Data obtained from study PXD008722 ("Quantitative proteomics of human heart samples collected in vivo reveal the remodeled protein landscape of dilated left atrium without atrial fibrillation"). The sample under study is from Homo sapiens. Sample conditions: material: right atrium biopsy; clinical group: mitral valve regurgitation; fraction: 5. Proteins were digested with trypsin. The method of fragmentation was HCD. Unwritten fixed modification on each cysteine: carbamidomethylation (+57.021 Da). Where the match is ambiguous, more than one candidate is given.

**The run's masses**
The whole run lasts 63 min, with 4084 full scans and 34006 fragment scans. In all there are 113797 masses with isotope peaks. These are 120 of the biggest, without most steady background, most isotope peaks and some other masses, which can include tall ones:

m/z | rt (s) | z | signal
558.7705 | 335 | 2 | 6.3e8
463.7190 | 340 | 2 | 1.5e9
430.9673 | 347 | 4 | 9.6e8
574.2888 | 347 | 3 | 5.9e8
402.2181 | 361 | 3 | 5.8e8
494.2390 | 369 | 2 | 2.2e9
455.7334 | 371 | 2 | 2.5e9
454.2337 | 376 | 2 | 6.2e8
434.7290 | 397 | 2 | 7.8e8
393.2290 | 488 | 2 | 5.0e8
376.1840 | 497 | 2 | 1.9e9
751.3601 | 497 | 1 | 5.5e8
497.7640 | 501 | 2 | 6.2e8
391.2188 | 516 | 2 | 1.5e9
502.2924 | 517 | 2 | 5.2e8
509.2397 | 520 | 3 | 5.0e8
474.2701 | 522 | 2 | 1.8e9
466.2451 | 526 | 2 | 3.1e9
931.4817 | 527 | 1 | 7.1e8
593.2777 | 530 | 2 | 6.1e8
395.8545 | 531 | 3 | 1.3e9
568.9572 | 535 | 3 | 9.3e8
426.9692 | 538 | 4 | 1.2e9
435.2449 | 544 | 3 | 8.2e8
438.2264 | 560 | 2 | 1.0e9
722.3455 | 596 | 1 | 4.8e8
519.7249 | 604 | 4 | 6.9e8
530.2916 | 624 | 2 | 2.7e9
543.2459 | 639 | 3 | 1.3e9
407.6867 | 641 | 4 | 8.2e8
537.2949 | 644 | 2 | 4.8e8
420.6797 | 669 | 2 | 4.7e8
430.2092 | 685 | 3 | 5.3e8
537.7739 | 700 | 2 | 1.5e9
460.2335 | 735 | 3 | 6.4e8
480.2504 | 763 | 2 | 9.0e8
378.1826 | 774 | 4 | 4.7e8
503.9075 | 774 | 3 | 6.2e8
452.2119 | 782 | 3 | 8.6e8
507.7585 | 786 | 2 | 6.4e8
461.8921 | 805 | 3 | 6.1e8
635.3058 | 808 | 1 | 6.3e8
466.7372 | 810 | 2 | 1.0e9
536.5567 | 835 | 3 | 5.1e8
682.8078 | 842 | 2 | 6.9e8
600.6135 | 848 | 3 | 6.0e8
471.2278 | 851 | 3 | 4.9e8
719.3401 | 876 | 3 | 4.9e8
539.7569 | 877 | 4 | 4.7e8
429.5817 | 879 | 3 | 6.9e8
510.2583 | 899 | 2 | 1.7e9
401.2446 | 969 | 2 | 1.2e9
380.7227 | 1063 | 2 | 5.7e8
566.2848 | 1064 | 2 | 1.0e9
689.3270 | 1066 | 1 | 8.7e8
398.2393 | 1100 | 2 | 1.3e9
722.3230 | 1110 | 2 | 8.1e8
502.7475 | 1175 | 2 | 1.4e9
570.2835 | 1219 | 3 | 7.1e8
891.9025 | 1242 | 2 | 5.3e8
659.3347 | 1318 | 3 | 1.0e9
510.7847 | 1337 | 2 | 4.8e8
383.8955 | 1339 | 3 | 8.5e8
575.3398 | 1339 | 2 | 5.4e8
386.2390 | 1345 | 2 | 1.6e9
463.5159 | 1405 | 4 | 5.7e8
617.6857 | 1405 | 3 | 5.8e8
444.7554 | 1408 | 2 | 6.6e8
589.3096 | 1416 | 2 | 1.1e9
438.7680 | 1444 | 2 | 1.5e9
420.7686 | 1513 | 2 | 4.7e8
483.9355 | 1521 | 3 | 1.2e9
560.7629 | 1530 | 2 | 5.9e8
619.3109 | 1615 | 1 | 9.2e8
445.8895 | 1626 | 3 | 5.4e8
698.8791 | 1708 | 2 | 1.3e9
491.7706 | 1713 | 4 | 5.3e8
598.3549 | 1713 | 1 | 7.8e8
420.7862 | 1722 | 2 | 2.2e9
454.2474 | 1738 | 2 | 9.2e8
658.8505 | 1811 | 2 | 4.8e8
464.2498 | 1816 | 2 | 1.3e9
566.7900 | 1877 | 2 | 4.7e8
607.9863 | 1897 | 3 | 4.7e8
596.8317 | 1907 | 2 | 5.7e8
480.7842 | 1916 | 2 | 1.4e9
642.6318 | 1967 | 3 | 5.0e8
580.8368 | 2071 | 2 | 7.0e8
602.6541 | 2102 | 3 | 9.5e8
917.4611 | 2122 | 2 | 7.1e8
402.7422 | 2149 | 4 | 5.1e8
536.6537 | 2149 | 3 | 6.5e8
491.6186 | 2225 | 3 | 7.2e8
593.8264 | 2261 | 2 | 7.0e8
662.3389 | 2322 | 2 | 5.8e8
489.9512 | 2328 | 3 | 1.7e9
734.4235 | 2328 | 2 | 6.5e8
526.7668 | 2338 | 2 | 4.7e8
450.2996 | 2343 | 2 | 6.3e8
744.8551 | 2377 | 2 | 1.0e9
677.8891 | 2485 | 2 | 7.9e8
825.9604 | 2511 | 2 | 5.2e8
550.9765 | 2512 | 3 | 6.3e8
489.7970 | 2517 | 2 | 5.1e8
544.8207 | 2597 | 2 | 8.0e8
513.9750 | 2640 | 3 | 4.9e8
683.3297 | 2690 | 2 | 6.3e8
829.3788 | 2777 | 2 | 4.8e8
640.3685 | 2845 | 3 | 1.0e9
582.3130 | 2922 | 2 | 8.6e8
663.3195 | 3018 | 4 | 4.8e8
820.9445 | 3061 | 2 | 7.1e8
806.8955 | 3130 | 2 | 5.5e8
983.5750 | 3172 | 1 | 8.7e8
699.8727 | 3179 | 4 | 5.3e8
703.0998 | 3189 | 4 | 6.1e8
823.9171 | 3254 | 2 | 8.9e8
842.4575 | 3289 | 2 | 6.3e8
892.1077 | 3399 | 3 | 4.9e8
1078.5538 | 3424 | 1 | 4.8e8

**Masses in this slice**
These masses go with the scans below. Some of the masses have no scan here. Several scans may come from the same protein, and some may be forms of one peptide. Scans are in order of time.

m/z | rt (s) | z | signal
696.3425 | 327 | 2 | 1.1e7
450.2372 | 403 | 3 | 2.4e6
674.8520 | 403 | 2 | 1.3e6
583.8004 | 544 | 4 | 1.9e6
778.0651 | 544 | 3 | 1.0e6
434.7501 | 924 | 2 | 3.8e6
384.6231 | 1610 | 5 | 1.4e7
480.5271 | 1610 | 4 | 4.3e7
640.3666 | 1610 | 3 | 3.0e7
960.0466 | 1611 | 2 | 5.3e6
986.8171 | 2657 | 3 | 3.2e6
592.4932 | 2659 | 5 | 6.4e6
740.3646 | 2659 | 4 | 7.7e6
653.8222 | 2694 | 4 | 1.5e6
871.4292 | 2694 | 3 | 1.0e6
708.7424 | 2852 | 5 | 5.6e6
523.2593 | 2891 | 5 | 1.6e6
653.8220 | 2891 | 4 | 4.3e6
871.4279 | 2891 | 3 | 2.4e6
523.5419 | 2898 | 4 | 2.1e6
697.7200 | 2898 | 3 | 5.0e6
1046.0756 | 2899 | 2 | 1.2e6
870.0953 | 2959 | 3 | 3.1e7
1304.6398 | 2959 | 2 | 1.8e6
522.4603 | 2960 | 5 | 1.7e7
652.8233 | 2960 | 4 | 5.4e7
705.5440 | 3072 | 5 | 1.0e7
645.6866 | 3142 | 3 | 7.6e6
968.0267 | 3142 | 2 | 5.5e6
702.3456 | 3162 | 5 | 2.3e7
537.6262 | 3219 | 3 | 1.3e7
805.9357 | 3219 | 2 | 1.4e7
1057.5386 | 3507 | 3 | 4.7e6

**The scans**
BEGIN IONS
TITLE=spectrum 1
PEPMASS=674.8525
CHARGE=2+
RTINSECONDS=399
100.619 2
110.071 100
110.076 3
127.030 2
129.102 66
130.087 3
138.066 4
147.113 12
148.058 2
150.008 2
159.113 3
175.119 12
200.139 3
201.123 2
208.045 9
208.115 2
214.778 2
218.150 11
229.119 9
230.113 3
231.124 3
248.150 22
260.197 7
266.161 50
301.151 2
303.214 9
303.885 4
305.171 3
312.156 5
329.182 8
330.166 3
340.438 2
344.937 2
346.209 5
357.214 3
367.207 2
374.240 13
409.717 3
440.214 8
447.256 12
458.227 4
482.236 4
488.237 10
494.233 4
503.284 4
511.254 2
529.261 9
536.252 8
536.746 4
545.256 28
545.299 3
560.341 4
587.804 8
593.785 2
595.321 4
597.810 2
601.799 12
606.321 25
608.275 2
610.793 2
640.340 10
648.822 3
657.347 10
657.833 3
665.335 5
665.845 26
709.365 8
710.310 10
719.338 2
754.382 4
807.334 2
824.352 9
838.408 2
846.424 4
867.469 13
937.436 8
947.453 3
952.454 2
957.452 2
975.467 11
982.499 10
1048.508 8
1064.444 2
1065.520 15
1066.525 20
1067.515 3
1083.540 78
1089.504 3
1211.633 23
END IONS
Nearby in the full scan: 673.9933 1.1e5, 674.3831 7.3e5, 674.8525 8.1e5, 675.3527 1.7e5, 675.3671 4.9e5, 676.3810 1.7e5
Best match: HKTDLNHENLK (confidence 99%)
From: Creatine kinase M-type (CKM, P06732)
Fragment matches: [(147.113, "y1 +K"), (260.197, "y2 +L"), (374.240, "y3 +N"), (503.284, "y4 +E"), (640.340, "y5 +H"), (754.382, "y6 +N"), (867.469, "y7 +L"), (982.499, "y8 +D"), (1083.540, "y9 +T"), (1211.633, "y10 +K"), (606.321, "y10^2"), (266.161, "b2 +HK"), (367.207, "b3 +T"), (482.236, "b4 +D"), (595.321, "b5 +L"), (709.365, "b6 +N"), (846.424, "b7 +H"), (975.467, "b8 +E"), (488.237, "b8^2"), (1089.504, "b9 +N"), (545.256, "b9^2"), (601.799, "b10^2 +L"), (129.102, "y1-18"), (130.087, "y1-17"), (357.214, "y3-17"), (312.156, "y5-17^2"), (1065.520, "y9-18"), (1066.525, "y9-17"), (597.810, "y10-17^2"), (248.150, "b2-18"), (957.452, "b8-18"), (536.252, "b9-18^2"), (536.746, "b9-17^2"), (665.845, "parent-18^2"), (201.123, "internal-DL-28"), (229.119, "internal-DL"), (330.166, "internal-TDL"), (494.233, "internal-LNHE"), (110.071, "H immonium")]

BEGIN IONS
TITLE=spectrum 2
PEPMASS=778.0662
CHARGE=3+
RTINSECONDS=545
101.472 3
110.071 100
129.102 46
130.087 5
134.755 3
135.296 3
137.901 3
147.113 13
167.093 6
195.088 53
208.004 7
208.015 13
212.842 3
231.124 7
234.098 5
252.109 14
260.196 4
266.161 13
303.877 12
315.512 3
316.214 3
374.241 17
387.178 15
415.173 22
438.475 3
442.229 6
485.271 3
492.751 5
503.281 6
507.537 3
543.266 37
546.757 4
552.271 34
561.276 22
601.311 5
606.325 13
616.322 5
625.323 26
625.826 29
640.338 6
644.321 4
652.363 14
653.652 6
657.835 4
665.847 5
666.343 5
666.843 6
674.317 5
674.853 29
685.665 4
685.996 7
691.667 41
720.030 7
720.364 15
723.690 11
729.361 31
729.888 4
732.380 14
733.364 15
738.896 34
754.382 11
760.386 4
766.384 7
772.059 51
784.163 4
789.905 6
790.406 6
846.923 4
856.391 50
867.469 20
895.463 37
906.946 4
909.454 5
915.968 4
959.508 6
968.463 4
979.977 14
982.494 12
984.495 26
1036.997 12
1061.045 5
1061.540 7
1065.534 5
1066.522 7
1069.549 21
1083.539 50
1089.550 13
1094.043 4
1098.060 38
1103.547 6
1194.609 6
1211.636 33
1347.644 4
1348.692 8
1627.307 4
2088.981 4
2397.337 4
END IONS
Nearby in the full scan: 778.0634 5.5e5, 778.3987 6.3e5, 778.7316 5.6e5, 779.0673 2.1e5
Relative to scan 1, the neutral mass is about 983.49 Da heavier. Recurring here: scan 1's y4, y5, y6, y7, y8, y9, y10 and y10^2. Shifted by that mass, divided by the ion's charge: scan 1's b8^2 to 979.977 (b17^2 here), b9^2 to 1036.997 (b18^2 here).
Best match: HGGYKPTDKHKTDLNHENLK (confidence 99%)
From: Creatine kinase M-type (CKM, P06732)
Fragment matches: [(147.113, "y1 +K"), (260.196, "y2 +L"), (374.241, "y3 +N"), (503.281, "y4 +E"), (640.338, "y5 +H"), (754.382, "y6 +N"), (867.469, "y7 +L"), (982.494, "y8 +D"), (1083.539, "y9 +T"), (1211.636, "y10 +K"), (606.325, "y10^2"), (1348.692, "y11 +H"), (674.853, "y11^2"), (738.896, "y12^2 +K"), (895.463, "y15^2 +PTD"), (959.508, "y16^2 +K"), (1069.549, "y18^2 +GY"), (1098.060, "y19^2 +G"), (732.380, "y19^3"), (195.088, "b2 +HG"), (252.109, "b3 +G"), (415.173, "b4 +Y"), (543.266, "b5 +K"), (856.391, "b8 +PTD"), (984.495, "b9 +K"), (492.751, "b9^2"), (561.276, "b10^2 +H"), (625.323, "b11^2 +K"), (733.364, "b13^2 +TD"), (789.905, "b14^2 +L"), (846.923, "b15^2 +N"), (979.977, "b17^2 +HE"), (1036.997, "b18^2 +N"), (129.102, "y1-18"), (130.087, "y1-17"), (485.271, "y4-18"), (1065.534, "y9-18"), (1066.522, "y9-17"), (1194.609, "y10-17"), (665.847, "y11-18^2"), (666.343, "y11-17^2"), (729.888, "y12-18^2"), (1061.045, "y18-17^2"), (1089.550, "y19-17^2"), (234.098, "b3-18"), (1103.547, "b10-18"), (552.271, "b10-18^2"), (616.322, "b11-18^2"), (666.843, "b12-18^2"), (906.946, "b16-17^2"), (167.093, "a2"), (387.178, "a4"), (772.059, "parent-18^3"), (266.161, "internal-KH"), (442.229, "internal-KPTD"), (110.071, "H immonium"), (625.826, "b11^2 iso1"), (790.406, "b14^2 iso1"), (1061.540, "y18-17^2 iso1")]

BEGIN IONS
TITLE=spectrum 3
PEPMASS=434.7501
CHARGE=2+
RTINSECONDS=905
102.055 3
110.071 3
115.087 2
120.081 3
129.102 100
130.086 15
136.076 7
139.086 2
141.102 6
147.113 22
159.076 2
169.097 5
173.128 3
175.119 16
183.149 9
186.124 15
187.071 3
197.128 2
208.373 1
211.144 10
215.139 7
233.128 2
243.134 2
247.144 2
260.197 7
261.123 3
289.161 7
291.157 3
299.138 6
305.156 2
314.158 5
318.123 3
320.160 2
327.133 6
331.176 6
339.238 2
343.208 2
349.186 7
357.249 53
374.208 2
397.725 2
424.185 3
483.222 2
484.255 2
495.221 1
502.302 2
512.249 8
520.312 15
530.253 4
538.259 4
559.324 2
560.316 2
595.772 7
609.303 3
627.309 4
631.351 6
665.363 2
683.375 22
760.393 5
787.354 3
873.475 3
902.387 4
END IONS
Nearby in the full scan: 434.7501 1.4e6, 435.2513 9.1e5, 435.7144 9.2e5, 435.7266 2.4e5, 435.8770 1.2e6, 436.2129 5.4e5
Best match: GKYYPLK (confidence 99%)
From: Creatine kinase M-type (CKM, P06732)
Fragment matches: [(147.113, "y1 +K"), (260.197, "y2 +L"), (357.249, "y3 +P"), (520.312, "y4 +Y"), (683.375, "y5 +Y"), (186.124, "b2 +GK"), (349.186, "b3 +Y"), (512.249, "b4 +Y"), (609.303, "b5 +P"), (305.156, "b5^2"), (129.102, "y1-18"), (130.086, "y1-17"), (339.238, "y3-18"), (502.302, "y4-18"), (397.725, "y6-17^2"), (169.097, "b2-17"), (331.176, "b3-18"), (495.221, "b4-17"), (484.255, "a4"), (183.149, "internal-PL-28"), (211.144, "internal-PL"), (233.128, "internal-YP-28"), (261.123, "internal-YP"), (299.138, "internal-YY-28"), (327.133, "internal-YY"), (374.208, "internal-YPL"), (424.185, "internal-YYP"), (136.076, "Y immonium")]

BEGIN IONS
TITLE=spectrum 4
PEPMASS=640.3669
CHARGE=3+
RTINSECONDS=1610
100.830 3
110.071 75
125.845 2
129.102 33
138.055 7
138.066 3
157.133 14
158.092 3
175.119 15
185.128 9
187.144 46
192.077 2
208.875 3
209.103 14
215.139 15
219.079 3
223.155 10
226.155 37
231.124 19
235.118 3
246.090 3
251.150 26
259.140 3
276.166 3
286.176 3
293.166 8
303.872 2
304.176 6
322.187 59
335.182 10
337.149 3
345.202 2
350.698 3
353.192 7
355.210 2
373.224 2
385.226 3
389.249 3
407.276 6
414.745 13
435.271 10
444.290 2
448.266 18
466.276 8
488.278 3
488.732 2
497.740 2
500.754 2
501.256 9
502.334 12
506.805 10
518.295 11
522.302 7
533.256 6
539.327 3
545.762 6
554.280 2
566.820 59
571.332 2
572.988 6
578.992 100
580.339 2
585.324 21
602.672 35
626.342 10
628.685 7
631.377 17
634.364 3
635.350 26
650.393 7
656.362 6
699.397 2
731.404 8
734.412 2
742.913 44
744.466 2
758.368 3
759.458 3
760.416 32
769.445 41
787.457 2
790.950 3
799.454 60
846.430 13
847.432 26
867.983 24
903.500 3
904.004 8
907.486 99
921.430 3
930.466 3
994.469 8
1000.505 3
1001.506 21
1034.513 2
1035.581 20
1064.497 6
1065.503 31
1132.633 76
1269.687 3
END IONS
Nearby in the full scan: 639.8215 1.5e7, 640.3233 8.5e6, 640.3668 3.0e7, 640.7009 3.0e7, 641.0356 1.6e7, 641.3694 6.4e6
Best match: LAHLSKHPKFEEILTR (confidence 99%)
From: Creatine kinase M-type (CKM, P06732)
Fragment matches: [(175.119, "y1 +R"), (276.166, "y2 +T"), (389.249, "y3 +L"), (502.334, "y4 +I"), (631.377, "y5 +E"), (760.416, "y6 +E"), (907.486, "y7 +F"), (1035.581, "y8 +K"), (518.295, "y8^2"), (1132.633, "y9 +P"), (566.820, "y9^2"), (1269.687, "y10 +H"), (635.350, "y10^2"), (699.397, "y11^2 +K"), (742.913, "y12^2 +S"), (799.454, "y13^2 +L"), (867.983, "y14^2 +H"), (578.992, "y14^3"), (903.500, "y15^2 +A"), (602.672, "y15^3"), (185.128, "b2 +LA"), (322.187, "b3 +H"), (435.271, "b4 +L"), (522.302, "b5 +S"), (650.393, "b6 +K"), (787.457, "b7 +H"), (506.805, "b9^2 +PK"), (580.339, "b10^2 +F"), (158.092, "y1-17"), (259.140, "y2-17"), (626.342, "y10-18^2"), (304.176, "b3-18"), (769.445, "b7-18"), (385.226, "b7-18^2"), (571.332, "b10-18^2"), (157.133, "a2"), (407.276, "a4"), (759.458, "a7"), (634.364, "parent-18^3"), (187.144, "internal-LT-28"), (209.103, "internal-AH"), (215.139, "internal-LT"), (223.155, "internal-HL-28"), (226.155, "internal-PK"), (235.118, "internal-HP"), (251.150, "internal-HL"), (335.182, "internal-SKH-18"), (353.192, "internal-SKH"), (373.224, "internal-PKF"), (466.276, "internal-HLSK"), (110.071, "H immonium")]

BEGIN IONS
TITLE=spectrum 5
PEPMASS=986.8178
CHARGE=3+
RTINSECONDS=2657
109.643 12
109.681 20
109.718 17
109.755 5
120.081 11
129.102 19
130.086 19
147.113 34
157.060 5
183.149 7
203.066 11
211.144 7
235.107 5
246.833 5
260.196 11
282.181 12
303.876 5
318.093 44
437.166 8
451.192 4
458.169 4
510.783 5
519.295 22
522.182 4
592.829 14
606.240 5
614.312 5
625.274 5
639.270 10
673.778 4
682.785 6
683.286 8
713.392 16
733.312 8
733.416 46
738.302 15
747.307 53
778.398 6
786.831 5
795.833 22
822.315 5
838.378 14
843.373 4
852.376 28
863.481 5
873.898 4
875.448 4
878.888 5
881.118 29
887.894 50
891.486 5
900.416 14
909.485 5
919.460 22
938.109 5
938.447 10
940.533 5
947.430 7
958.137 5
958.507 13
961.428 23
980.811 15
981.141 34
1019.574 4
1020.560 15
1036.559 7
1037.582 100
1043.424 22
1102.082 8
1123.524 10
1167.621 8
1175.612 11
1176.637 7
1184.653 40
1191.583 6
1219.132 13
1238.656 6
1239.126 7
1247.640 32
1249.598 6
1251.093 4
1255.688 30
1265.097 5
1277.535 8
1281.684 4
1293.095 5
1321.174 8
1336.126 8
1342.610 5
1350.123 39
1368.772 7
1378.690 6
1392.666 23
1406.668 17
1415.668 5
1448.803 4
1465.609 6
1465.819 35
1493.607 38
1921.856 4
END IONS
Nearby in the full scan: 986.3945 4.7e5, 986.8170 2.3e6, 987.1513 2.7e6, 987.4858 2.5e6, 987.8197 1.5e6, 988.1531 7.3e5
Best match: SDDFGSFMRPHSEPLAFPARPGGAGNIK (confidence 99%)
From: Heat shock protein beta-7 (HSPB7, Q9UBY9)
Fragment matches: [(147.113, "y1 +K"), (260.196, "y2 +I"), (713.392, "y8"), (940.533, "y10 +AR"), (1037.582, "y11 +P"), (519.295, "y11^2"), (1184.653, "y12 +F"), (592.829, "y12^2"), (1255.688, "y13 +A"), (1368.772, "y14 +L"), (1465.819, "y15 +P"), (733.416, "y15^2"), (958.507, "y19^2"), (1036.559, "y20^2 +R"), (1102.082, "y21^2 +M"), (1175.612, "y22^2 +F"), (1219.132, "y23^2 +S"), (1247.640, "y24^2 +G"), (1321.174, "y25^2 +F"), (881.118, "y25^3"), (1378.690, "y26^2 +D"), (919.460, "y26^3"), (203.066, "b2 +SD"), (318.093, "b3 +D"), (522.182, "b5 +FG"), (1043.424, "b9"), (1277.535, "b11 +PH"), (639.270, "b11^2"), (682.785, "b12^2 +S"), (1493.607, "b13 +E"), (747.307, "b13^2"), (795.833, "b14^2 +P"), (852.376, "b15^2 +L"), (887.894, "b16^2 +A"), (1921.856, "b17 +F"), (961.428, "b17^2"), (1123.524, "b20^2 +PAR"), (1293.095, "b25^2"), (1350.123, "b26^2 +N"), (1406.668, "b27^2 +I"), (129.102, "y1-18"), (130.086, "y1-17"), (1020.560, "y11-17"), (510.783, "y11-17^2"), (1167.621, "y12-17"), (1238.656, "y13-17"), (1448.803, "y15-17"), (1239.126, "y24-17^2"), (673.778, "b12-18^2"), (738.302, "b13-18^2"), (786.831, "b14-18^2"), (843.373, "b15-18^2"), (878.888, "b16-18^2"), (1465.609, "a13"), (980.811, "parent-18^3"), (981.141, "parent-17^3"), (183.149, "internal-PL-28"), (211.144, "internal-PL"), (235.107, "internal-SF"), (282.181, "internal-PLA"), (451.192, "internal-PHSE"), (120.081, "F immonium"), (683.286, "b12^2 iso1")]

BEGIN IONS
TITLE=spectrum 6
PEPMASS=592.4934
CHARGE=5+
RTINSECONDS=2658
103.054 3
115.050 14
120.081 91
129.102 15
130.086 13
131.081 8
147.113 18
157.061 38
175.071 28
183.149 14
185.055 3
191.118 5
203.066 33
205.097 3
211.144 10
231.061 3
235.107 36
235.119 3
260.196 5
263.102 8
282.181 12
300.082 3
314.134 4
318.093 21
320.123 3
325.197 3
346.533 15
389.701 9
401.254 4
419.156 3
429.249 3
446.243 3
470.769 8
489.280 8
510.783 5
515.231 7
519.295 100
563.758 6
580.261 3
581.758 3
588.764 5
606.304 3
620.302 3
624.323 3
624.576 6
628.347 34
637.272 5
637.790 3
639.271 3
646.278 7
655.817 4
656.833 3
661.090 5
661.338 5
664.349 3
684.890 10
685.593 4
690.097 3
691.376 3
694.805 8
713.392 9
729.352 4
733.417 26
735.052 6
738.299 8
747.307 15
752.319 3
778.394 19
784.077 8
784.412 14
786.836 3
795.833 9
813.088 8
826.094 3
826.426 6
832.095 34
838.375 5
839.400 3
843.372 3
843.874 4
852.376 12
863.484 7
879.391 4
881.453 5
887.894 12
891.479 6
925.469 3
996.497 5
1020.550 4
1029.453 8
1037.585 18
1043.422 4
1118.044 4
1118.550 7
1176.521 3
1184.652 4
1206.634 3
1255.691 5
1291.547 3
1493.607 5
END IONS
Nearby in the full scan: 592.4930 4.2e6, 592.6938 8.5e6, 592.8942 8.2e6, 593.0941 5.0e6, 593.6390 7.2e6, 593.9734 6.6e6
The same neutral mass as scan 5, in a different charge state and at about the same time. The peaks in common include scan 5's y1, y2, y8, y11, y11^2, y12, y13 and y15^2.
Best match: SDDFGSFMRPHSEPLAFPARPGGAGNIK (confidence 99%)
From: Heat shock protein beta-7 (HSPB7, Q9UBY9)
Fragment matches: [(147.113, "y1 +K"), (260.196, "y2 +I"), (713.392, "y8"), (470.769, "y10^2 +AR"), (1037.585, "y11 +P"), (519.295, "y11^2"), (346.533, "y11^3"), (1184.652, "y12 +F"), (1255.691, "y13 +A"), (628.347, "y13^2"), (684.890, "y14^2 +L"), (733.417, "y15^2 +P"), (489.280, "y15^3"), (691.376, "y20^3"), (735.052, "y21^3 +M"), (784.077, "y22^3 +F"), (813.088, "y23^3 +S"), (832.095, "y24^3 +G"), (203.066, "b2 +SD"), (318.093, "b3 +D"), (1043.422, "b9"), (639.271, "b11^2 +PH"), (1493.607, "b13 +SE"), (747.307, "b13^2"), (795.833, "b14^2 +P"), (852.376, "b15^2 +L"), (887.894, "b16^2 +A"), (129.102, "y1-18"), (130.086, "y1-17"), (1020.550, "y11-17"), (510.783, "y11-17^2"), (185.055, "b2-18"), (300.082, "b3-18"), (738.299, "b13-18^2"), (786.836, "b14-18^2"), (843.372, "b15-18^2"), (175.071, "a2"), (115.050, "internal-GG"), (183.149, "internal-PL-28"), (205.097, "internal-FG"), (211.144, "internal-PL"), (231.061, "internal-DD"), (235.107, "internal-SF"), (235.119, "internal-PH"), (263.102, "internal-DF"), (282.181, "internal-PLA"), (314.134, "internal-SEP"), (320.123, "internal-DFG"), (325.197, "internal-PAR"), (429.249, "internal-PLAF"), (120.081, "F immonium"), (784.412, "y22^3 iso1"), (843.874, "b15-18^2 iso1")]

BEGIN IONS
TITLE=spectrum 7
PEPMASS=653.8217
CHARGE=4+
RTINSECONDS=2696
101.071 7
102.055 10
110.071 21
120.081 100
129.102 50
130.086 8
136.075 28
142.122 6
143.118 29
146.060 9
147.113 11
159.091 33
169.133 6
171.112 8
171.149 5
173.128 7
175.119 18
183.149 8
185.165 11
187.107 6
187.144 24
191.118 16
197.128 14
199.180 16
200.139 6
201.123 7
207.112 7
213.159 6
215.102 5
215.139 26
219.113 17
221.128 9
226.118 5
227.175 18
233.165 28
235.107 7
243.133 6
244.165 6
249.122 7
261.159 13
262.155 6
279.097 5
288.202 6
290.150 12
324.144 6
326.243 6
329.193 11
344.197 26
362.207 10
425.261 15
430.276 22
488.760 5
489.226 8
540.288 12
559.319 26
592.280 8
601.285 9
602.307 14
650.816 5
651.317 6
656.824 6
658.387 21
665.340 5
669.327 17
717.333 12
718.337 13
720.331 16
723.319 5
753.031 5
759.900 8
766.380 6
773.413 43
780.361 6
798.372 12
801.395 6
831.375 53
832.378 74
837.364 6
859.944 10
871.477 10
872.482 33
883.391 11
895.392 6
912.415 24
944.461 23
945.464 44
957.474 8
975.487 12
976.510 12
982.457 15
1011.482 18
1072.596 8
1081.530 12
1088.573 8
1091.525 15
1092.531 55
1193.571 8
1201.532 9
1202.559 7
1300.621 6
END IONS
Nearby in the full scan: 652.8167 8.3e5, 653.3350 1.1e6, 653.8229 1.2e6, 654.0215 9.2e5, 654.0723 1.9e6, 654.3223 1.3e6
Best match: GIWHNDNKSFLVW(kyn)VNEEDHLR (confidence 90%)
From: Creatine kinase M-type (CKM, P06732)
Fragment matches: [(175.119, "y1 +R"), (288.202, "y2 +L"), (425.261, "y3 +H"), (540.288, "y4 +D"), (669.327, "y5 +E"), (798.372, "y6 +E"), (912.415, "y7 +N"), (1011.482, "y8 +V"), (601.285, "y9^2 +W(kyn)"), (1300.621, "y10 +V"), (650.816, "y10^2"), (171.112, "b2 +GI"), (723.319, "b6"), (837.364, "b7 +N"), (656.824, "b11^2"), (801.395, "b13^2 +VW(kyn)"), (651.317, "y5-18"), (780.361, "y6-18"), (895.392, "y7-17"), (592.280, "y9-18^2"), (143.118, "a2"), (329.193, "a3"), (102.055, "E immonium"), (110.071, "H immonium"), (120.081, "F immonium"), (159.091, "W immonium")]

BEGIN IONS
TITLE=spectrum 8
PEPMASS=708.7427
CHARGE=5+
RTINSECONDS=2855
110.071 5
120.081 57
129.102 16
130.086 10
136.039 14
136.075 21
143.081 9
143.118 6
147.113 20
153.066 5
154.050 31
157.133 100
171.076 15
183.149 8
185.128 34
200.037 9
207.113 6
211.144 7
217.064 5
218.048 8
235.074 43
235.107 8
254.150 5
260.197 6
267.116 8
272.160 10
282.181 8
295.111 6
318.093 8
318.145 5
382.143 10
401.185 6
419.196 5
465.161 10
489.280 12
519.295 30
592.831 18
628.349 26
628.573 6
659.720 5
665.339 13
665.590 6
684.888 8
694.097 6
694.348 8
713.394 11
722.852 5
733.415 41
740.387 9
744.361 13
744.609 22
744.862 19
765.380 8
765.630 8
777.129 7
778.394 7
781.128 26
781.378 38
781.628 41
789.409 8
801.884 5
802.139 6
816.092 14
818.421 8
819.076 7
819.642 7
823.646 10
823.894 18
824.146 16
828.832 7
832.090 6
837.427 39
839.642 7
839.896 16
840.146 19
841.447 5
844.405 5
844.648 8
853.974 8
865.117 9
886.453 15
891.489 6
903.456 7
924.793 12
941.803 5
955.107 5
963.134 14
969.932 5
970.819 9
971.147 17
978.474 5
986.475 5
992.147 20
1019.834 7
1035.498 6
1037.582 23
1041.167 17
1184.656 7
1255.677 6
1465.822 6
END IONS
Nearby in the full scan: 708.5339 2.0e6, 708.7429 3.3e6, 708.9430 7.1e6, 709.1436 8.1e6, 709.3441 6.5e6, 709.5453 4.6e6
Relative to scan 5, the neutral mass is about 581.25 Da heavier. Shared peaks include scan 5's y2, y8, y11, y11^2, y12, y12^2, y15 and y15^2.
Best match: ALSM(ox)FSDDFGSFM(ox)RPHSEPLAFPARPGGAGNIK (confidence 99%)
From: Heat shock protein beta-7 (HSPB7, Q9UBY9)
Fragment matches: [(147.113, "y1 +K"), (260.197, "y2 +I"), (713.394, "y8"), (1037.582, "y11 +PAR"), (519.295, "y11^2"), (1184.656, "y12 +F"), (592.831, "y12^2"), (628.349, "y13^2 +A"), (684.888, "y14^2 +L"), (1465.822, "y15 +P"), (733.415, "y15^2"), (489.280, "y15^3"), (841.447, "y17^2 +SE"), (740.387, "y21^3"), (789.409, "y22^3 +F"), (818.421, "y23^3 +S"), (837.427, "y24^3 +G"), (886.453, "y25^3 +F"), (924.793, "y26^3 +D"), (963.134, "y27^3 +D"), (992.147, "y28^3 +S"), (1041.167, "y29^3 +F"), (185.128, "b2 +AL"), (272.160, "b3 +S"), (419.196, "b4 +M(ox)"), (129.102, "y1-18"), (130.086, "y1-17"), (254.150, "b3-18"), (401.185, "b4-18"), (157.133, "a2"), (183.149, "internal-PL-28"), (207.113, "internal-FS-28"), (211.144, "internal-PL"), (217.064, "internal-SM(ox)-18"), (235.074, "internal-SM(ox)"), (235.107, "internal-FS"), (267.116, "internal-M(ox)F-28"), (282.181, "internal-PLA"), (295.111, "internal-M(ox)F"), (318.093, "internal-SDD"), (382.143, "internal-SM(ox)F"), (465.161, "internal-FSDD"), (110.071, "H immonium"), (120.081, "F immonium")]

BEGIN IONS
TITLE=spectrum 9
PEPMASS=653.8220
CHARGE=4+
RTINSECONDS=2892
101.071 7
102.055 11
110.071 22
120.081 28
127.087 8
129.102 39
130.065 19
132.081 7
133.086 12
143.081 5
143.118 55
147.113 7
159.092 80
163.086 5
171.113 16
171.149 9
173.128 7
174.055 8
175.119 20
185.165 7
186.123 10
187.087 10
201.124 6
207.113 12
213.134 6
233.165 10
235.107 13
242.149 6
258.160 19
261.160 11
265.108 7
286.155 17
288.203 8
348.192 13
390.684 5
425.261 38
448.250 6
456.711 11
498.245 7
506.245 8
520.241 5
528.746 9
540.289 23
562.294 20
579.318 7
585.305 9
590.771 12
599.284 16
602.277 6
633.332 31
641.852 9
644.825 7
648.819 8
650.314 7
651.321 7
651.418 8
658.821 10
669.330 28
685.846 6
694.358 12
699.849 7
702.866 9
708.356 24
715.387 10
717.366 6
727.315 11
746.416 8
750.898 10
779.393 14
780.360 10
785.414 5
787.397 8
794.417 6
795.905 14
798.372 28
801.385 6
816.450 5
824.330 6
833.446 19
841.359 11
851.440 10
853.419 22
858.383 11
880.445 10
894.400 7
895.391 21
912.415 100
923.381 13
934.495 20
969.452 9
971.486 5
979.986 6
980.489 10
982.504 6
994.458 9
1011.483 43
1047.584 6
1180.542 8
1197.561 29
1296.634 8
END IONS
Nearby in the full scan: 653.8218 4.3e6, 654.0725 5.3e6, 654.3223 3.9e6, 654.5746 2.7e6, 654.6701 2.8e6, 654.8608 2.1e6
The same precursor as scan 7, but 3 min later. A modification may sit on another residue here, which would move the fragments between the two sites. The peaks in common include that scan's y1, y2, y3, y4, y5, y6, y7 and y8.
Best match: GIW(kyn)HNDNKSFLVWVNEEDHLR (confidence 85%)
From: Creatine kinase M-type (CKM, P06732)
Fragment matches: [(175.119, "y1 +R"), (288.203, "y2 +L"), (425.261, "y3 +H"), (213.134, "y3^2"), (540.289, "y4 +D"), (669.330, "y5 +E"), (798.372, "y6 +E"), (912.415, "y7 +N"), (456.711, "y7^2"), (1011.483, "y8 +V"), (506.245, "y8^2"), (1197.561, "y9 +W"), (599.284, "y9^2"), (1296.634, "y10 +V"), (648.819, "y10^2"), (171.113, "b2 +GI"), (498.245, "b4 +W(kyn)H"), (727.315, "b6 +ND"), (841.359, "b7 +N"), (969.452, "b8 +K"), (528.746, "b9^2 +S"), (602.277, "b10^2 +F"), (658.821, "b11^2 +L"), (708.356, "b12^2 +V"), (651.321, "y5-18"), (780.360, "y6-18"), (390.684, "y6-18^2"), (894.400, "y7-18"), (895.391, "y7-17"), (994.458, "y8-17"), (1180.542, "y9-17"), (590.771, "y9-17^2"), (824.330, "b7-17"), (650.314, "b11-17^2"), (699.849, "b12-17^2"), (143.118, "a2"), (207.113, "internal-SF-28"), (233.165, "internal-FL-28"), (235.107, "internal-SF"), (258.160, "internal-VW-28"), (261.160, "internal-FL"), (286.155, "internal-VW"), (348.192, "internal-SFL"), (102.055, "E immonium"), (110.071, "H immonium"), (120.081, "F immonium"), (159.092, "W immonium")]

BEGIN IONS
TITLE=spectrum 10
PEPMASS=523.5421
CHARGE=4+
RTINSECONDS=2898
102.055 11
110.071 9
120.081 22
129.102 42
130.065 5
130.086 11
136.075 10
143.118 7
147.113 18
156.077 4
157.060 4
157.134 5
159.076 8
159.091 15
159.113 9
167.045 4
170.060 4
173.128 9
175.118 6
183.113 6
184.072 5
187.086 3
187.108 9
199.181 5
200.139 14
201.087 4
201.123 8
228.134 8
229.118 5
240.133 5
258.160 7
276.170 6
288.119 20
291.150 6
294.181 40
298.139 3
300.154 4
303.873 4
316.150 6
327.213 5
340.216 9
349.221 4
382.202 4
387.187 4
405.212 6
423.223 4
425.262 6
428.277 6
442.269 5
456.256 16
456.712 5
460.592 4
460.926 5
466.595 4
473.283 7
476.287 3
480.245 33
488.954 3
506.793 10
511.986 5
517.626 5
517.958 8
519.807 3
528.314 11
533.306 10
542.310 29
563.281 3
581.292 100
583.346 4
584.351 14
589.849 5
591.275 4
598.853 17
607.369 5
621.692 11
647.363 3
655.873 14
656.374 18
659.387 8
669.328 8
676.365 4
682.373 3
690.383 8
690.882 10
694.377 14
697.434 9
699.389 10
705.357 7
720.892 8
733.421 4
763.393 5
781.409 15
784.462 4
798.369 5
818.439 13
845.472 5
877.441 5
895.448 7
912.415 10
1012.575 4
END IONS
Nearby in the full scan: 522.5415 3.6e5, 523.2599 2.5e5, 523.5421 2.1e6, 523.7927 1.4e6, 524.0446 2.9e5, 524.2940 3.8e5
Best match: RAVEKLSVEALNSLTGEFK (confidence 99%)
From: Creatine kinase M-type (CKM, P06732)
Fragment matches: [(147.113, "y1 +K"), (294.181, "y2 +F"), (423.223, "y3 +E"), (480.245, "y4 +G"), (581.292, "y5 +T"), (291.150, "y5^2"), (694.377, "y6 +L"), (781.409, "y7 +S"), (895.448, "y8 +N"), (327.213, "b3 +RAV"), (456.256, "b4 +E"), (584.351, "b5 +K"), (697.434, "b6 +L"), (349.221, "b6^2"), (784.462, "b7 +S"), (442.269, "b8^2 +V"), (1012.575, "b9 +E"), (506.793, "b9^2"), (542.310, "b10^2 +A"), (598.853, "b11^2 +L"), (655.873, "b12^2 +N"), (699.389, "b13^2 +S"), (466.595, "b13^3"), (129.102, "y1-18"), (130.086, "y1-17"), (276.170, "y2-18"), (405.212, "y3-18"), (563.281, "y5-18"), (676.365, "y6-18"), (763.393, "y7-18"), (382.202, "y7-18^2"), (877.441, "y8-18"), (340.216, "b6-18^2"), (533.306, "b10-18^2"), (589.849, "b11-18^2"), (647.363, "b12-17^2"), (690.383, "b13-18^2"), (690.882, "b13-17^2"), (159.076, "internal-TG"), (159.113, "internal-SV-28"), (173.128, "internal-LS-28"), (183.113, "internal-LS-18"), (187.108, "internal-SV"), (200.139, "internal-LN-28"), (201.087, "internal-EA"), (201.123, "internal-LS"), (228.134, "internal-LN"), (229.118, "internal-VE"), (288.119, "internal-TGE"), (298.139, "internal-SVE-18"), (300.154, "internal-AVE"), (316.150, "internal-SVE"), (387.187, "internal-SVEA"), (102.055, "E immonium"), (120.081, "F immonium"), (656.374, "b12^2 iso1")]

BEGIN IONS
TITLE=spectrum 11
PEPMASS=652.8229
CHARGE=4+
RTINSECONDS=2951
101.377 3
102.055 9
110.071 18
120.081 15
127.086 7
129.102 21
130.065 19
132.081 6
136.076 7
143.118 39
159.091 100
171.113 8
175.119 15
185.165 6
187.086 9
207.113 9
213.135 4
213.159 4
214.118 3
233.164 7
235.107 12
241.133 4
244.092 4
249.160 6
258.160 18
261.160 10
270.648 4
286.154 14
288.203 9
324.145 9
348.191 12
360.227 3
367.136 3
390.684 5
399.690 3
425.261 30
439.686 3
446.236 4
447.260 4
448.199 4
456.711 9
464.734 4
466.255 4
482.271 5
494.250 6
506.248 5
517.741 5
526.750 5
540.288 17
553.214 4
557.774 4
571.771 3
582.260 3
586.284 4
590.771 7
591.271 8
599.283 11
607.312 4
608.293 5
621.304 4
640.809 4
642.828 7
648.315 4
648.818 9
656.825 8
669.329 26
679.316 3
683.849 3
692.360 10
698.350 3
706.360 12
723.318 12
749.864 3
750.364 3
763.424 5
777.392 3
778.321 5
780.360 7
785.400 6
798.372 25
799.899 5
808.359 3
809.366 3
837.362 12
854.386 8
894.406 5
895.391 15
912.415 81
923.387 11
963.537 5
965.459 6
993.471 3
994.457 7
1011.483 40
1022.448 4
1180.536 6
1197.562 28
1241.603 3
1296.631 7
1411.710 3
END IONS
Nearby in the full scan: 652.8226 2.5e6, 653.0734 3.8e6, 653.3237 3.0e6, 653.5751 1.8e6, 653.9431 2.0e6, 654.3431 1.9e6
Relative to scan 7, this peptide measures about 4.00 Da lighter. Recurring here: scan 7's y1, y2, y3, y4, y5, y6, y7 and y8. Shifted by that mass, divided by the ion's charge: that scan's y9^2 to 599.283, y10 to 1296.631, y10^2 to 648.818.
Best match: GIWHNDNKSFLVWVNEEDHLR (confidence 99%)
From: Creatine kinase M-type (CKM, P06732)
Fragment matches: [(175.119, "y1 +R"), (288.203, "y2 +L"), (425.261, "y3 +H"), (213.135, "y3^2"), (540.288, "y4 +D"), (270.648, "y4^2"), (669.329, "y5 +E"), (798.372, "y6 +E"), (399.690, "y6^2"), (912.415, "y7 +N"), (456.711, "y7^2"), (1011.483, "y8 +V"), (506.248, "y8^2"), (1197.562, "y9 +W"), (599.283, "y9^2"), (1296.631, "y10 +V"), (648.818, "y10^2"), (171.113, "b2 +GI"), (494.250, "b4 +WH"), (608.293, "b5 +N"), (723.318, "b6 +D"), (837.362, "b7 +N"), (965.459, "b8 +K"), (526.750, "b9^2 +S"), (656.825, "b11^2 +FL"), (1411.710, "b12 +V"), (706.360, "b12^2"), (780.360, "y6-18"), (390.684, "y6-18^2"), (894.406, "y7-18"), (895.391, "y7-17"), (448.199, "y7-17^2"), (993.471, "y8-18"), (994.457, "y8-17"), (1180.536, "y9-17"), (590.771, "y9-17^2"), (591.271, "b5-17"), (517.741, "b9-18^2"), (143.118, "a2"), (466.255, "a4"), (809.366, "a7"), (648.315, "parent-18^4"), (185.165, "internal-LV-28"), (207.113, "internal-SF-28"), (213.159, "internal-LV"), (214.118, "internal-VN"), (233.164, "internal-FL-28"), (235.107, "internal-SF"), (244.092, "internal-NE"), (258.160, "internal-VW-28"), (261.160, "internal-FL"), (286.154, "internal-VW"), (324.145, "internal-WH"), (348.191, "internal-SFL"), (360.227, "internal-FLV"), (367.136, "internal-HND"), (447.260, "internal-SFLV"), (553.214, "internal-WHND"), (102.055, "E immonium"), (110.071, "H immonium"), (120.081, "F immonium"), (159.091, "W immonium")]

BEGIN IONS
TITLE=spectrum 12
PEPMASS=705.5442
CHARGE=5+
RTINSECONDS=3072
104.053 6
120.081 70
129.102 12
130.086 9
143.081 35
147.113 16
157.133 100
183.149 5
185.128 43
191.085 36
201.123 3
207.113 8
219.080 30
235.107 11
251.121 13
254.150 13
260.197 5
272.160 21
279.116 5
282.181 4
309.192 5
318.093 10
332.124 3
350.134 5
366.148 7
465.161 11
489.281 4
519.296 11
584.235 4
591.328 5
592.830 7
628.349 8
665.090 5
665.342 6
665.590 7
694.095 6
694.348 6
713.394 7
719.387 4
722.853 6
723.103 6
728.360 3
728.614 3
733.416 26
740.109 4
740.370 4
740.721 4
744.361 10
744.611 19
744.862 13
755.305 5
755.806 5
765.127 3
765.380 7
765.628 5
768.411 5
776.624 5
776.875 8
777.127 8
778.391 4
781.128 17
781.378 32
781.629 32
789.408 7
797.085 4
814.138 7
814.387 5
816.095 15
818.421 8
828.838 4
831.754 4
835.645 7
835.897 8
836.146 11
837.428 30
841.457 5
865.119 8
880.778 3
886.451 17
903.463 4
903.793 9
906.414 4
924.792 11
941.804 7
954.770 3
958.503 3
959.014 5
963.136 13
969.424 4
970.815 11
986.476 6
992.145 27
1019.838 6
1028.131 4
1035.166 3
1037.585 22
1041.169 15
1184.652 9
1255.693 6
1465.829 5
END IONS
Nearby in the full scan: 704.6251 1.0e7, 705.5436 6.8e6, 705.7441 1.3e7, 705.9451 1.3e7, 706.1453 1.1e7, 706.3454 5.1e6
Compared with scan 8, this peptide measures about 15.99 Da lighter. The peaks in common include that scan's y22^3, y23^3, y24^3, y25^3, y26^3, y27^3, y28^3 and y29^3.
Best match: ALSMFSDDFGSFM(ox)RPHSEPLAFPARPGGAGNIK (confidence 75%); or ALSM(ox)FSDDFGSFMRPHSEPLAFPARPGGAGNIK (confidence 25%)
These differ only in where the modification sits.
From: Heat shock protein beta-7 (HSPB7, Q9UBY9)
Fragment matches, taking the likeliest candidate: [(147.113, "y1 +K"), (260.197, "y2 +I"), (713.394, "y8"), (1037.585, "y11 +PAR"), (519.296, "y11^2"), (1184.652, "y12 +F"), (592.830, "y12^2"), (1255.693, "y13 +A"), (628.349, "y13^2"), (1465.829, "y15 +PL"), (733.416, "y15^2"), (489.281, "y15^3"), (841.457, "y17^2 +SE"), (958.503, "y19^2 +PH"), (789.408, "y22^3 +FM(ox)R"), (818.421, "y23^3 +S"), (837.428, "y24^3 +G"), (886.451, "y25^3 +F"), (924.792, "y26^3 +D"), (963.136, "y27^3 +D"), (992.145, "y28^3 +S"), (1041.169, "y29^3 +F"), (185.128, "b2 +AL"), (272.160, "b3 +S"), (129.102, "y1-18"), (130.086, "y1-17"), (254.150, "b3-18"), (157.133, "a2"), (191.085, "internal-SM-28"), (201.123, "internal-LS"), (207.113, "internal-FS-28"), (219.080, "internal-SM"), (235.107, "internal-FS"), (251.121, "internal-MF-28"), (279.116, "internal-MF"), (282.181, "internal-PLA"), (318.093, "internal-SDD"), (332.124, "internal-FSD-18"), (350.134, "internal-FSD"), (366.148, "internal-SMF"), (465.161, "internal-FSDD"), (104.053, "M immonium"), (120.081, "F immonium")]

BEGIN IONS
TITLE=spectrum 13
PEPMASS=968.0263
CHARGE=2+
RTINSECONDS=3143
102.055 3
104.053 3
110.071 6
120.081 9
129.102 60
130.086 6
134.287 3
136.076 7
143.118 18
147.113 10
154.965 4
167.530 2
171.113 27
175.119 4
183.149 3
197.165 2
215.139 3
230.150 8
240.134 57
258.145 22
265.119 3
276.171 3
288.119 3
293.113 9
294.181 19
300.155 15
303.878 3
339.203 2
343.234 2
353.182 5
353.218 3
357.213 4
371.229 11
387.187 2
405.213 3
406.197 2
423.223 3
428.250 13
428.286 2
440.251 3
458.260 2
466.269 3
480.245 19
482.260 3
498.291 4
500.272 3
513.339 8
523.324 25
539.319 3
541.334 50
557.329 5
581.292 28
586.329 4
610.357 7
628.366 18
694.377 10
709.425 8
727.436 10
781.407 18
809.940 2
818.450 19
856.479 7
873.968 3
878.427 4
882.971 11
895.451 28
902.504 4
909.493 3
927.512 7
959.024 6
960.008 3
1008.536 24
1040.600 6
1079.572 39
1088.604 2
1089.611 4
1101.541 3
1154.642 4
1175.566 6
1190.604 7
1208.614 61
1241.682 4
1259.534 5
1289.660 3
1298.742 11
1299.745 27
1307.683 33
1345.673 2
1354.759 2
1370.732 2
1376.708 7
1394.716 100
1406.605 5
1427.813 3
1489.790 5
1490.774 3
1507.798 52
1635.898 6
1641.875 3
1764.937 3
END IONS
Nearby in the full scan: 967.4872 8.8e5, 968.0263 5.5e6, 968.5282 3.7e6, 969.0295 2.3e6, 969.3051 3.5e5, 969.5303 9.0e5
Compared with scan 10, the neutral mass is about 156.10 Da lighter. Recurring here: that scan's y1, y2, y3, y4, y5, y6, y7 and y8. Shifted by that mass: that scan's b3 to 171.113 (b2 here), b4 to 300.155 (b3 here), b5 to 428.250 (b4 here), b6 to 541.334 (b5 here), b7 to 628.366 (b6 here).
Best match: AVEKLSVEALNSLTGEFK (confidence 99%)
From: Creatine kinase M-type (CKM, P06732)
Fragment matches: [(147.113, "y1 +K"), (294.181, "y2 +F"), (423.223, "y3 +E"), (480.245, "y4 +G"), (581.292, "y5 +T"), (694.377, "y6 +L"), (781.407, "y7 +S"), (895.451, "y8 +N"), (1008.536, "y9 +L"), (1079.572, "y10 +A"), (1208.614, "y11 +E"), (1307.683, "y12 +V"), (1394.716, "y13 +S"), (1507.798, "y14 +L"), (1635.898, "y15 +K"), (818.450, "y15^2"), (1764.937, "y16 +E"), (882.971, "y16^2"), (171.113, "b2 +AV"), (300.155, "b3 +E"), (428.250, "b4 +K"), (541.334, "b5 +L"), (628.366, "b6 +S"), (727.436, "b7 +V"), (856.479, "b8 +E"), (927.512, "b9 +A"), (1040.600, "b10 +L"), (1154.642, "b11 +N"), (1241.682, "b12 +S"), (1354.759, "b13 +L"), (1641.875, "b16 +TGE"), (129.102, "y1-18"), (130.086, "y1-17"), (276.171, "y2-18"), (405.213, "y3-18"), (406.197, "y3-17"), (878.427, "y8-17"), (1190.604, "y11-18"), (1376.708, "y13-18"), (1489.790, "y14-18"), (1490.774, "y14-17"), (809.940, "y15-17^2"), (873.968, "y16-18^2"), (523.324, "b5-18"), (610.357, "b6-18"), (709.425, "b7-18"), (143.118, "a2"), (513.339, "a5"), (959.024, "parent-18^2"), (215.139, "internal-LT"), (230.150, "internal-EK-28"), (240.134, "internal-EK-18"), (258.145, "internal-EK"), (288.119, "internal-TGE"), (339.203, "internal-VEK-18"), (353.218, "internal-EKL-18"), (357.213, "internal-VEK"), (371.229, "internal-EKL"), (387.187, "internal-SVEA"), (428.286, "internal-KLSV"), (458.260, "internal-EKLS"), (102.055, "E immonium"), (120.081, "F immonium")]

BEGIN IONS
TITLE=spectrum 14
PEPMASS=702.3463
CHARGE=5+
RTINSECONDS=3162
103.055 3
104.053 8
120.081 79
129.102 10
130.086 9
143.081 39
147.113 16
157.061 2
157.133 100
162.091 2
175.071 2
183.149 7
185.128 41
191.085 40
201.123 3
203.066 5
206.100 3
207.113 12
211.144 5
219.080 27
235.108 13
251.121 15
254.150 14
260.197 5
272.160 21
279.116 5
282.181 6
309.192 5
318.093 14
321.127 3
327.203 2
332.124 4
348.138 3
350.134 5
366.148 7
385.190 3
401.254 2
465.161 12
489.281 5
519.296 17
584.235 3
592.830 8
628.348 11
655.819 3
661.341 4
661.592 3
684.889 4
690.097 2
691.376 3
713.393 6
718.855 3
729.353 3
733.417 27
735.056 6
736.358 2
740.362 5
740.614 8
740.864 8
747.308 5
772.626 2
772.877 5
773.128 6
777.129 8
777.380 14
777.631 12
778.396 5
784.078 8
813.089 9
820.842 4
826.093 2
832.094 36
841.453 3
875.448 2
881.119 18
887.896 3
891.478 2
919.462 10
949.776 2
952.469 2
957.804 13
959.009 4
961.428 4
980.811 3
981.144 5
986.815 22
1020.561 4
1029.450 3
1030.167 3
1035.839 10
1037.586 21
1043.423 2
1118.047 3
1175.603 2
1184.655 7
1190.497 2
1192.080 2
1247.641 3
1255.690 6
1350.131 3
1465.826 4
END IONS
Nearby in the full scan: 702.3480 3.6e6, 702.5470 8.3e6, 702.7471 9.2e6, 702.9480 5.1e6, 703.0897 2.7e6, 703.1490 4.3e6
Compared with scan 8, this peptide measures about 31.98 Da lighter. The peaks in common include scan 8's y12, y12^2, y13^2, y14^2, y15, y15^2, y15^3 and y17^2.
Best match: ALSMFSDDFGSFMRPHSEPLAFPARPGGAGNIK (confidence 99%)
From: Heat shock protein beta-7 (HSPB7, Q9UBY9)
Fragment matches: [(147.113, "y1 +K"), (260.197, "y2 +I"), (713.393, "y8"), (1037.586, "y11 +PAR"), (519.296, "y11^2"), (1184.655, "y12 +F"), (592.830, "y12^2"), (1255.690, "y13 +A"), (628.348, "y13^2"), (684.889, "y14^2 +L"), (1465.826, "y15 +P"), (733.417, "y15^2"), (489.281, "y15^3"), (841.453, "y17^2 +SE"), (691.376, "y20^3 +RPH"), (735.056, "y21^3 +M"), (784.078, "y22^3 +F"), (813.089, "y23^3 +S"), (1247.641, "y24^2 +G"), (832.094, "y24^3"), (881.119, "y25^3 +F"), (919.462, "y26^3 +D"), (957.804, "y27^3 +D"), (986.815, "y28^3 +S"), (1035.839, "y29^3 +F"), (185.128, "b2 +AL"), (272.160, "b3 +S"), (129.102, "y1-18"), (130.086, "y1-17"), (1020.561, "y11-17"), (254.150, "b3-18"), (385.190, "b4-18"), (157.133, "a2"), (175.071, "internal-SD-28"), (183.149, "internal-PL-28"), (191.085, "internal-SM-28"), (201.123, "internal-LS"), (203.066, "internal-SD"), (207.113, "internal-FS-28"), (211.144, "internal-PL"), (219.080, "internal-SM"), (235.108, "internal-FS"), (251.121, "internal-MF-28"), (279.116, "internal-MF"), (282.181, "internal-PLA"), (318.093, "internal-SDD"), (332.124, "internal-FSD-18"), (348.138, "internal-SMF-18"), (350.134, "internal-FSD"), (366.148, "internal-SMF"), (465.161, "internal-FSDD"), (104.053, "M immonium"), (120.081, "F immonium")]

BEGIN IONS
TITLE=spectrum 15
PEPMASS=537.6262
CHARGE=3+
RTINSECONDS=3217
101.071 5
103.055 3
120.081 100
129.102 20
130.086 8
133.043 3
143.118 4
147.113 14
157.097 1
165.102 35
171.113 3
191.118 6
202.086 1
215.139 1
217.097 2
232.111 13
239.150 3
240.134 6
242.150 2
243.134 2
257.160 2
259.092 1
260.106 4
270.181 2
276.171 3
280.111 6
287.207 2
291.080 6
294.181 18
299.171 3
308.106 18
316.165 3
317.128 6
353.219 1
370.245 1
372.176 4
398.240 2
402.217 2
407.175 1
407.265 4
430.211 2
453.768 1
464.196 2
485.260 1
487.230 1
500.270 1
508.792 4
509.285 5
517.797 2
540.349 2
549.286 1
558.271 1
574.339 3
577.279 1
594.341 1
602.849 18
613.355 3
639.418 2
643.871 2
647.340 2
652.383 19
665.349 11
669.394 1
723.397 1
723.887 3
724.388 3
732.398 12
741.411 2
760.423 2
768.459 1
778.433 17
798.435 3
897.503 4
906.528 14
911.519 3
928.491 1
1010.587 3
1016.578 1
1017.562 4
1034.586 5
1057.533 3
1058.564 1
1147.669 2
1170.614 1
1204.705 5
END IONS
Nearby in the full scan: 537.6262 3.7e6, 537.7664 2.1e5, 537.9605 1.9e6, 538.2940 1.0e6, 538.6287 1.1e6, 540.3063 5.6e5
Best match: FCVGLQKIEEIFK (confidence 99%)
From: Creatine kinase M-type (CKM, P06732)
Fragment matches: [(147.113, "y1 +K"), (294.181, "y2 +F"), (407.265, "y3 +I"), (665.349, "y5 +EE"), (778.433, "y6 +I"), (906.528, "y7 +K"), (453.768, "y7^2"), (1034.586, "y8 +Q"), (517.797, "y8^2"), (1147.669, "y9 +L"), (574.339, "y9^2"), (602.849, "y10^2 +G"), (652.383, "y11^2 +V"), (732.398, "y12^2 +C"), (308.106, "b2 +FC"), (407.175, "b3 +V"), (464.196, "b4 +G"), (577.279, "b5 +L"), (129.102, "y1-18"), (130.086, "y1-17"), (276.171, "y2-18"), (647.340, "y5-18"), (760.423, "y6-18"), (1016.578, "y8-18"), (1017.562, "y8-17"), (508.792, "y8-18^2"), (509.285, "y8-17^2"), (594.341, "y10-17^2"), (643.871, "y11-17^2"), (723.397, "y12-18^2"), (280.111, "a2"), (549.286, "a5"), (143.118, "internal-GL-28"), (157.097, "internal-VG"), (171.113, "internal-GL"), (215.139, "internal-IE-28"), (232.111, "internal-CV-28"), (242.150, "internal-LQ"), (243.134, "internal-IE"), (257.160, "internal-QK"), (259.092, "internal-EE"), (260.106, "internal-CV"), (270.181, "internal-VGL"), (299.171, "internal-GLQ"), (317.128, "internal-CVG"), (370.245, "internal-LQK"), (372.176, "internal-IEE"), (398.240, "internal-VGLQ"), (430.211, "internal-CVGL"), (485.260, "internal-IEEI"), (500.270, "internal-KIEE"), (101.071, "Q immonium"), (120.081, "F immonium"), (133.043, "C(cam) immonium")]

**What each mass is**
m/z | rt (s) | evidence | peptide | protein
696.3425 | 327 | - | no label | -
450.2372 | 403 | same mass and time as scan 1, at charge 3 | HKTDLNHENLK | CKM
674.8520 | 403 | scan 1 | HKTDLNHENLK | CKM
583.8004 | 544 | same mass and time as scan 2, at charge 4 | HGGYKPTDKHKTDLNHENLK | CKM
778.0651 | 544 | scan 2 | HGGYKPTDKHKTDLNHENLK | CKM
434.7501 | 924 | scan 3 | GKYYPLK | CKM
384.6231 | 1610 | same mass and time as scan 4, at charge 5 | LAHLSKHPKFEEILTR | CKM
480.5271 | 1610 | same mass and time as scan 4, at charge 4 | LAHLSKHPKFEEILTR | CKM
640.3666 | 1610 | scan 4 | LAHLSKHPKFEEILTR | CKM
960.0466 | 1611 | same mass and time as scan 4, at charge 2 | LAHLSKHPKFEEILTR | CKM
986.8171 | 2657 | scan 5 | SDDFGSFMRPHSEPLAFPARPGGAGNIK | HSPB7
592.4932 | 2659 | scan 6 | SDDFGSFMRPHSEPLAFPARPGGAGNIK | HSPB7
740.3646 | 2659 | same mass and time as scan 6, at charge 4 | SDDFGSFMRPHSEPLAFPARPGGAGNIK | HSPB7
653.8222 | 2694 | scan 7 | GIWHNDNKSFLVW(kyn)VNEEDHLR | CKM
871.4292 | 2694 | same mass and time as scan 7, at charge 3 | GIWHNDNKSFLVW(kyn)VNEEDHLR | CKM
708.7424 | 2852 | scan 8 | ALSM(ox)FSDDFGSFM(ox)RPHSEPLAFPARPGGAGNIK | HSPB7
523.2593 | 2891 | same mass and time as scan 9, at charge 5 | GIW(kyn)HNDNKSFLVWVNEEDHLR | CKM
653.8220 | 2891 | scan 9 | GIW(kyn)HNDNKSFLVWVNEEDHLR | CKM
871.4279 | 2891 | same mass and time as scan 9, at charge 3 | GIW(kyn)HNDNKSFLVWVNEEDHLR | CKM
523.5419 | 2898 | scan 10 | RAVEKLSVEALNSLTGEFK | CKM
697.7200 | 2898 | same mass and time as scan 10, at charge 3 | RAVEKLSVEALNSLTGEFK | CKM
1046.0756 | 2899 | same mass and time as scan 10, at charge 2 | RAVEKLSVEALNSLTGEFK | CKM
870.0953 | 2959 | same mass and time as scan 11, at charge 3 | GIWHNDNKSFLVWVNEEDHLR | CKM
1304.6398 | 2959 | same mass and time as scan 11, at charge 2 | GIWHNDNKSFLVWVNEEDHLR | CKM
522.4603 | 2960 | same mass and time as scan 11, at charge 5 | GIWHNDNKSFLVWVNEEDHLR | CKM
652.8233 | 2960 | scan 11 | GIWHNDNKSFLVWVNEEDHLR | CKM
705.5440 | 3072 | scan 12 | ALSMFSDDFGSFM(ox)RPHSEPLAFPARPGGAGNIK (site uncertain) | HSPB7
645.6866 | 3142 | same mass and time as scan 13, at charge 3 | AVEKLSVEALNSLTGEFK | CKM
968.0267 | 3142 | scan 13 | AVEKLSVEALNSLTGEFK | CKM
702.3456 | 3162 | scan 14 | ALSMFSDDFGSFMRPHSEPLAFPARPGGAGNIK | HSPB7
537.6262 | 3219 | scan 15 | FCVGLQKIEEIFK | CKM
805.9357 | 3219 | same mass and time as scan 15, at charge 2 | FCVGLQKIEEIFK | CKM
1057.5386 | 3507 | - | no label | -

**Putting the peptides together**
- Scans 1, 2, 3, 4, 7, 9, 10, 11, 13 and 15: 8 peptides of Creatine kinase M-type (CKM, P06732). These scans cover residues 97-116, 152-177, 216-236, 253-265 and 299-314 of its 381 residues.
- Scans 5, 6, 8, 12 and 14: 2 peptides of Heat shock protein beta-7 (HSPB7, Q9UBY9). These scans cover residues 44-76 of its 170 residues.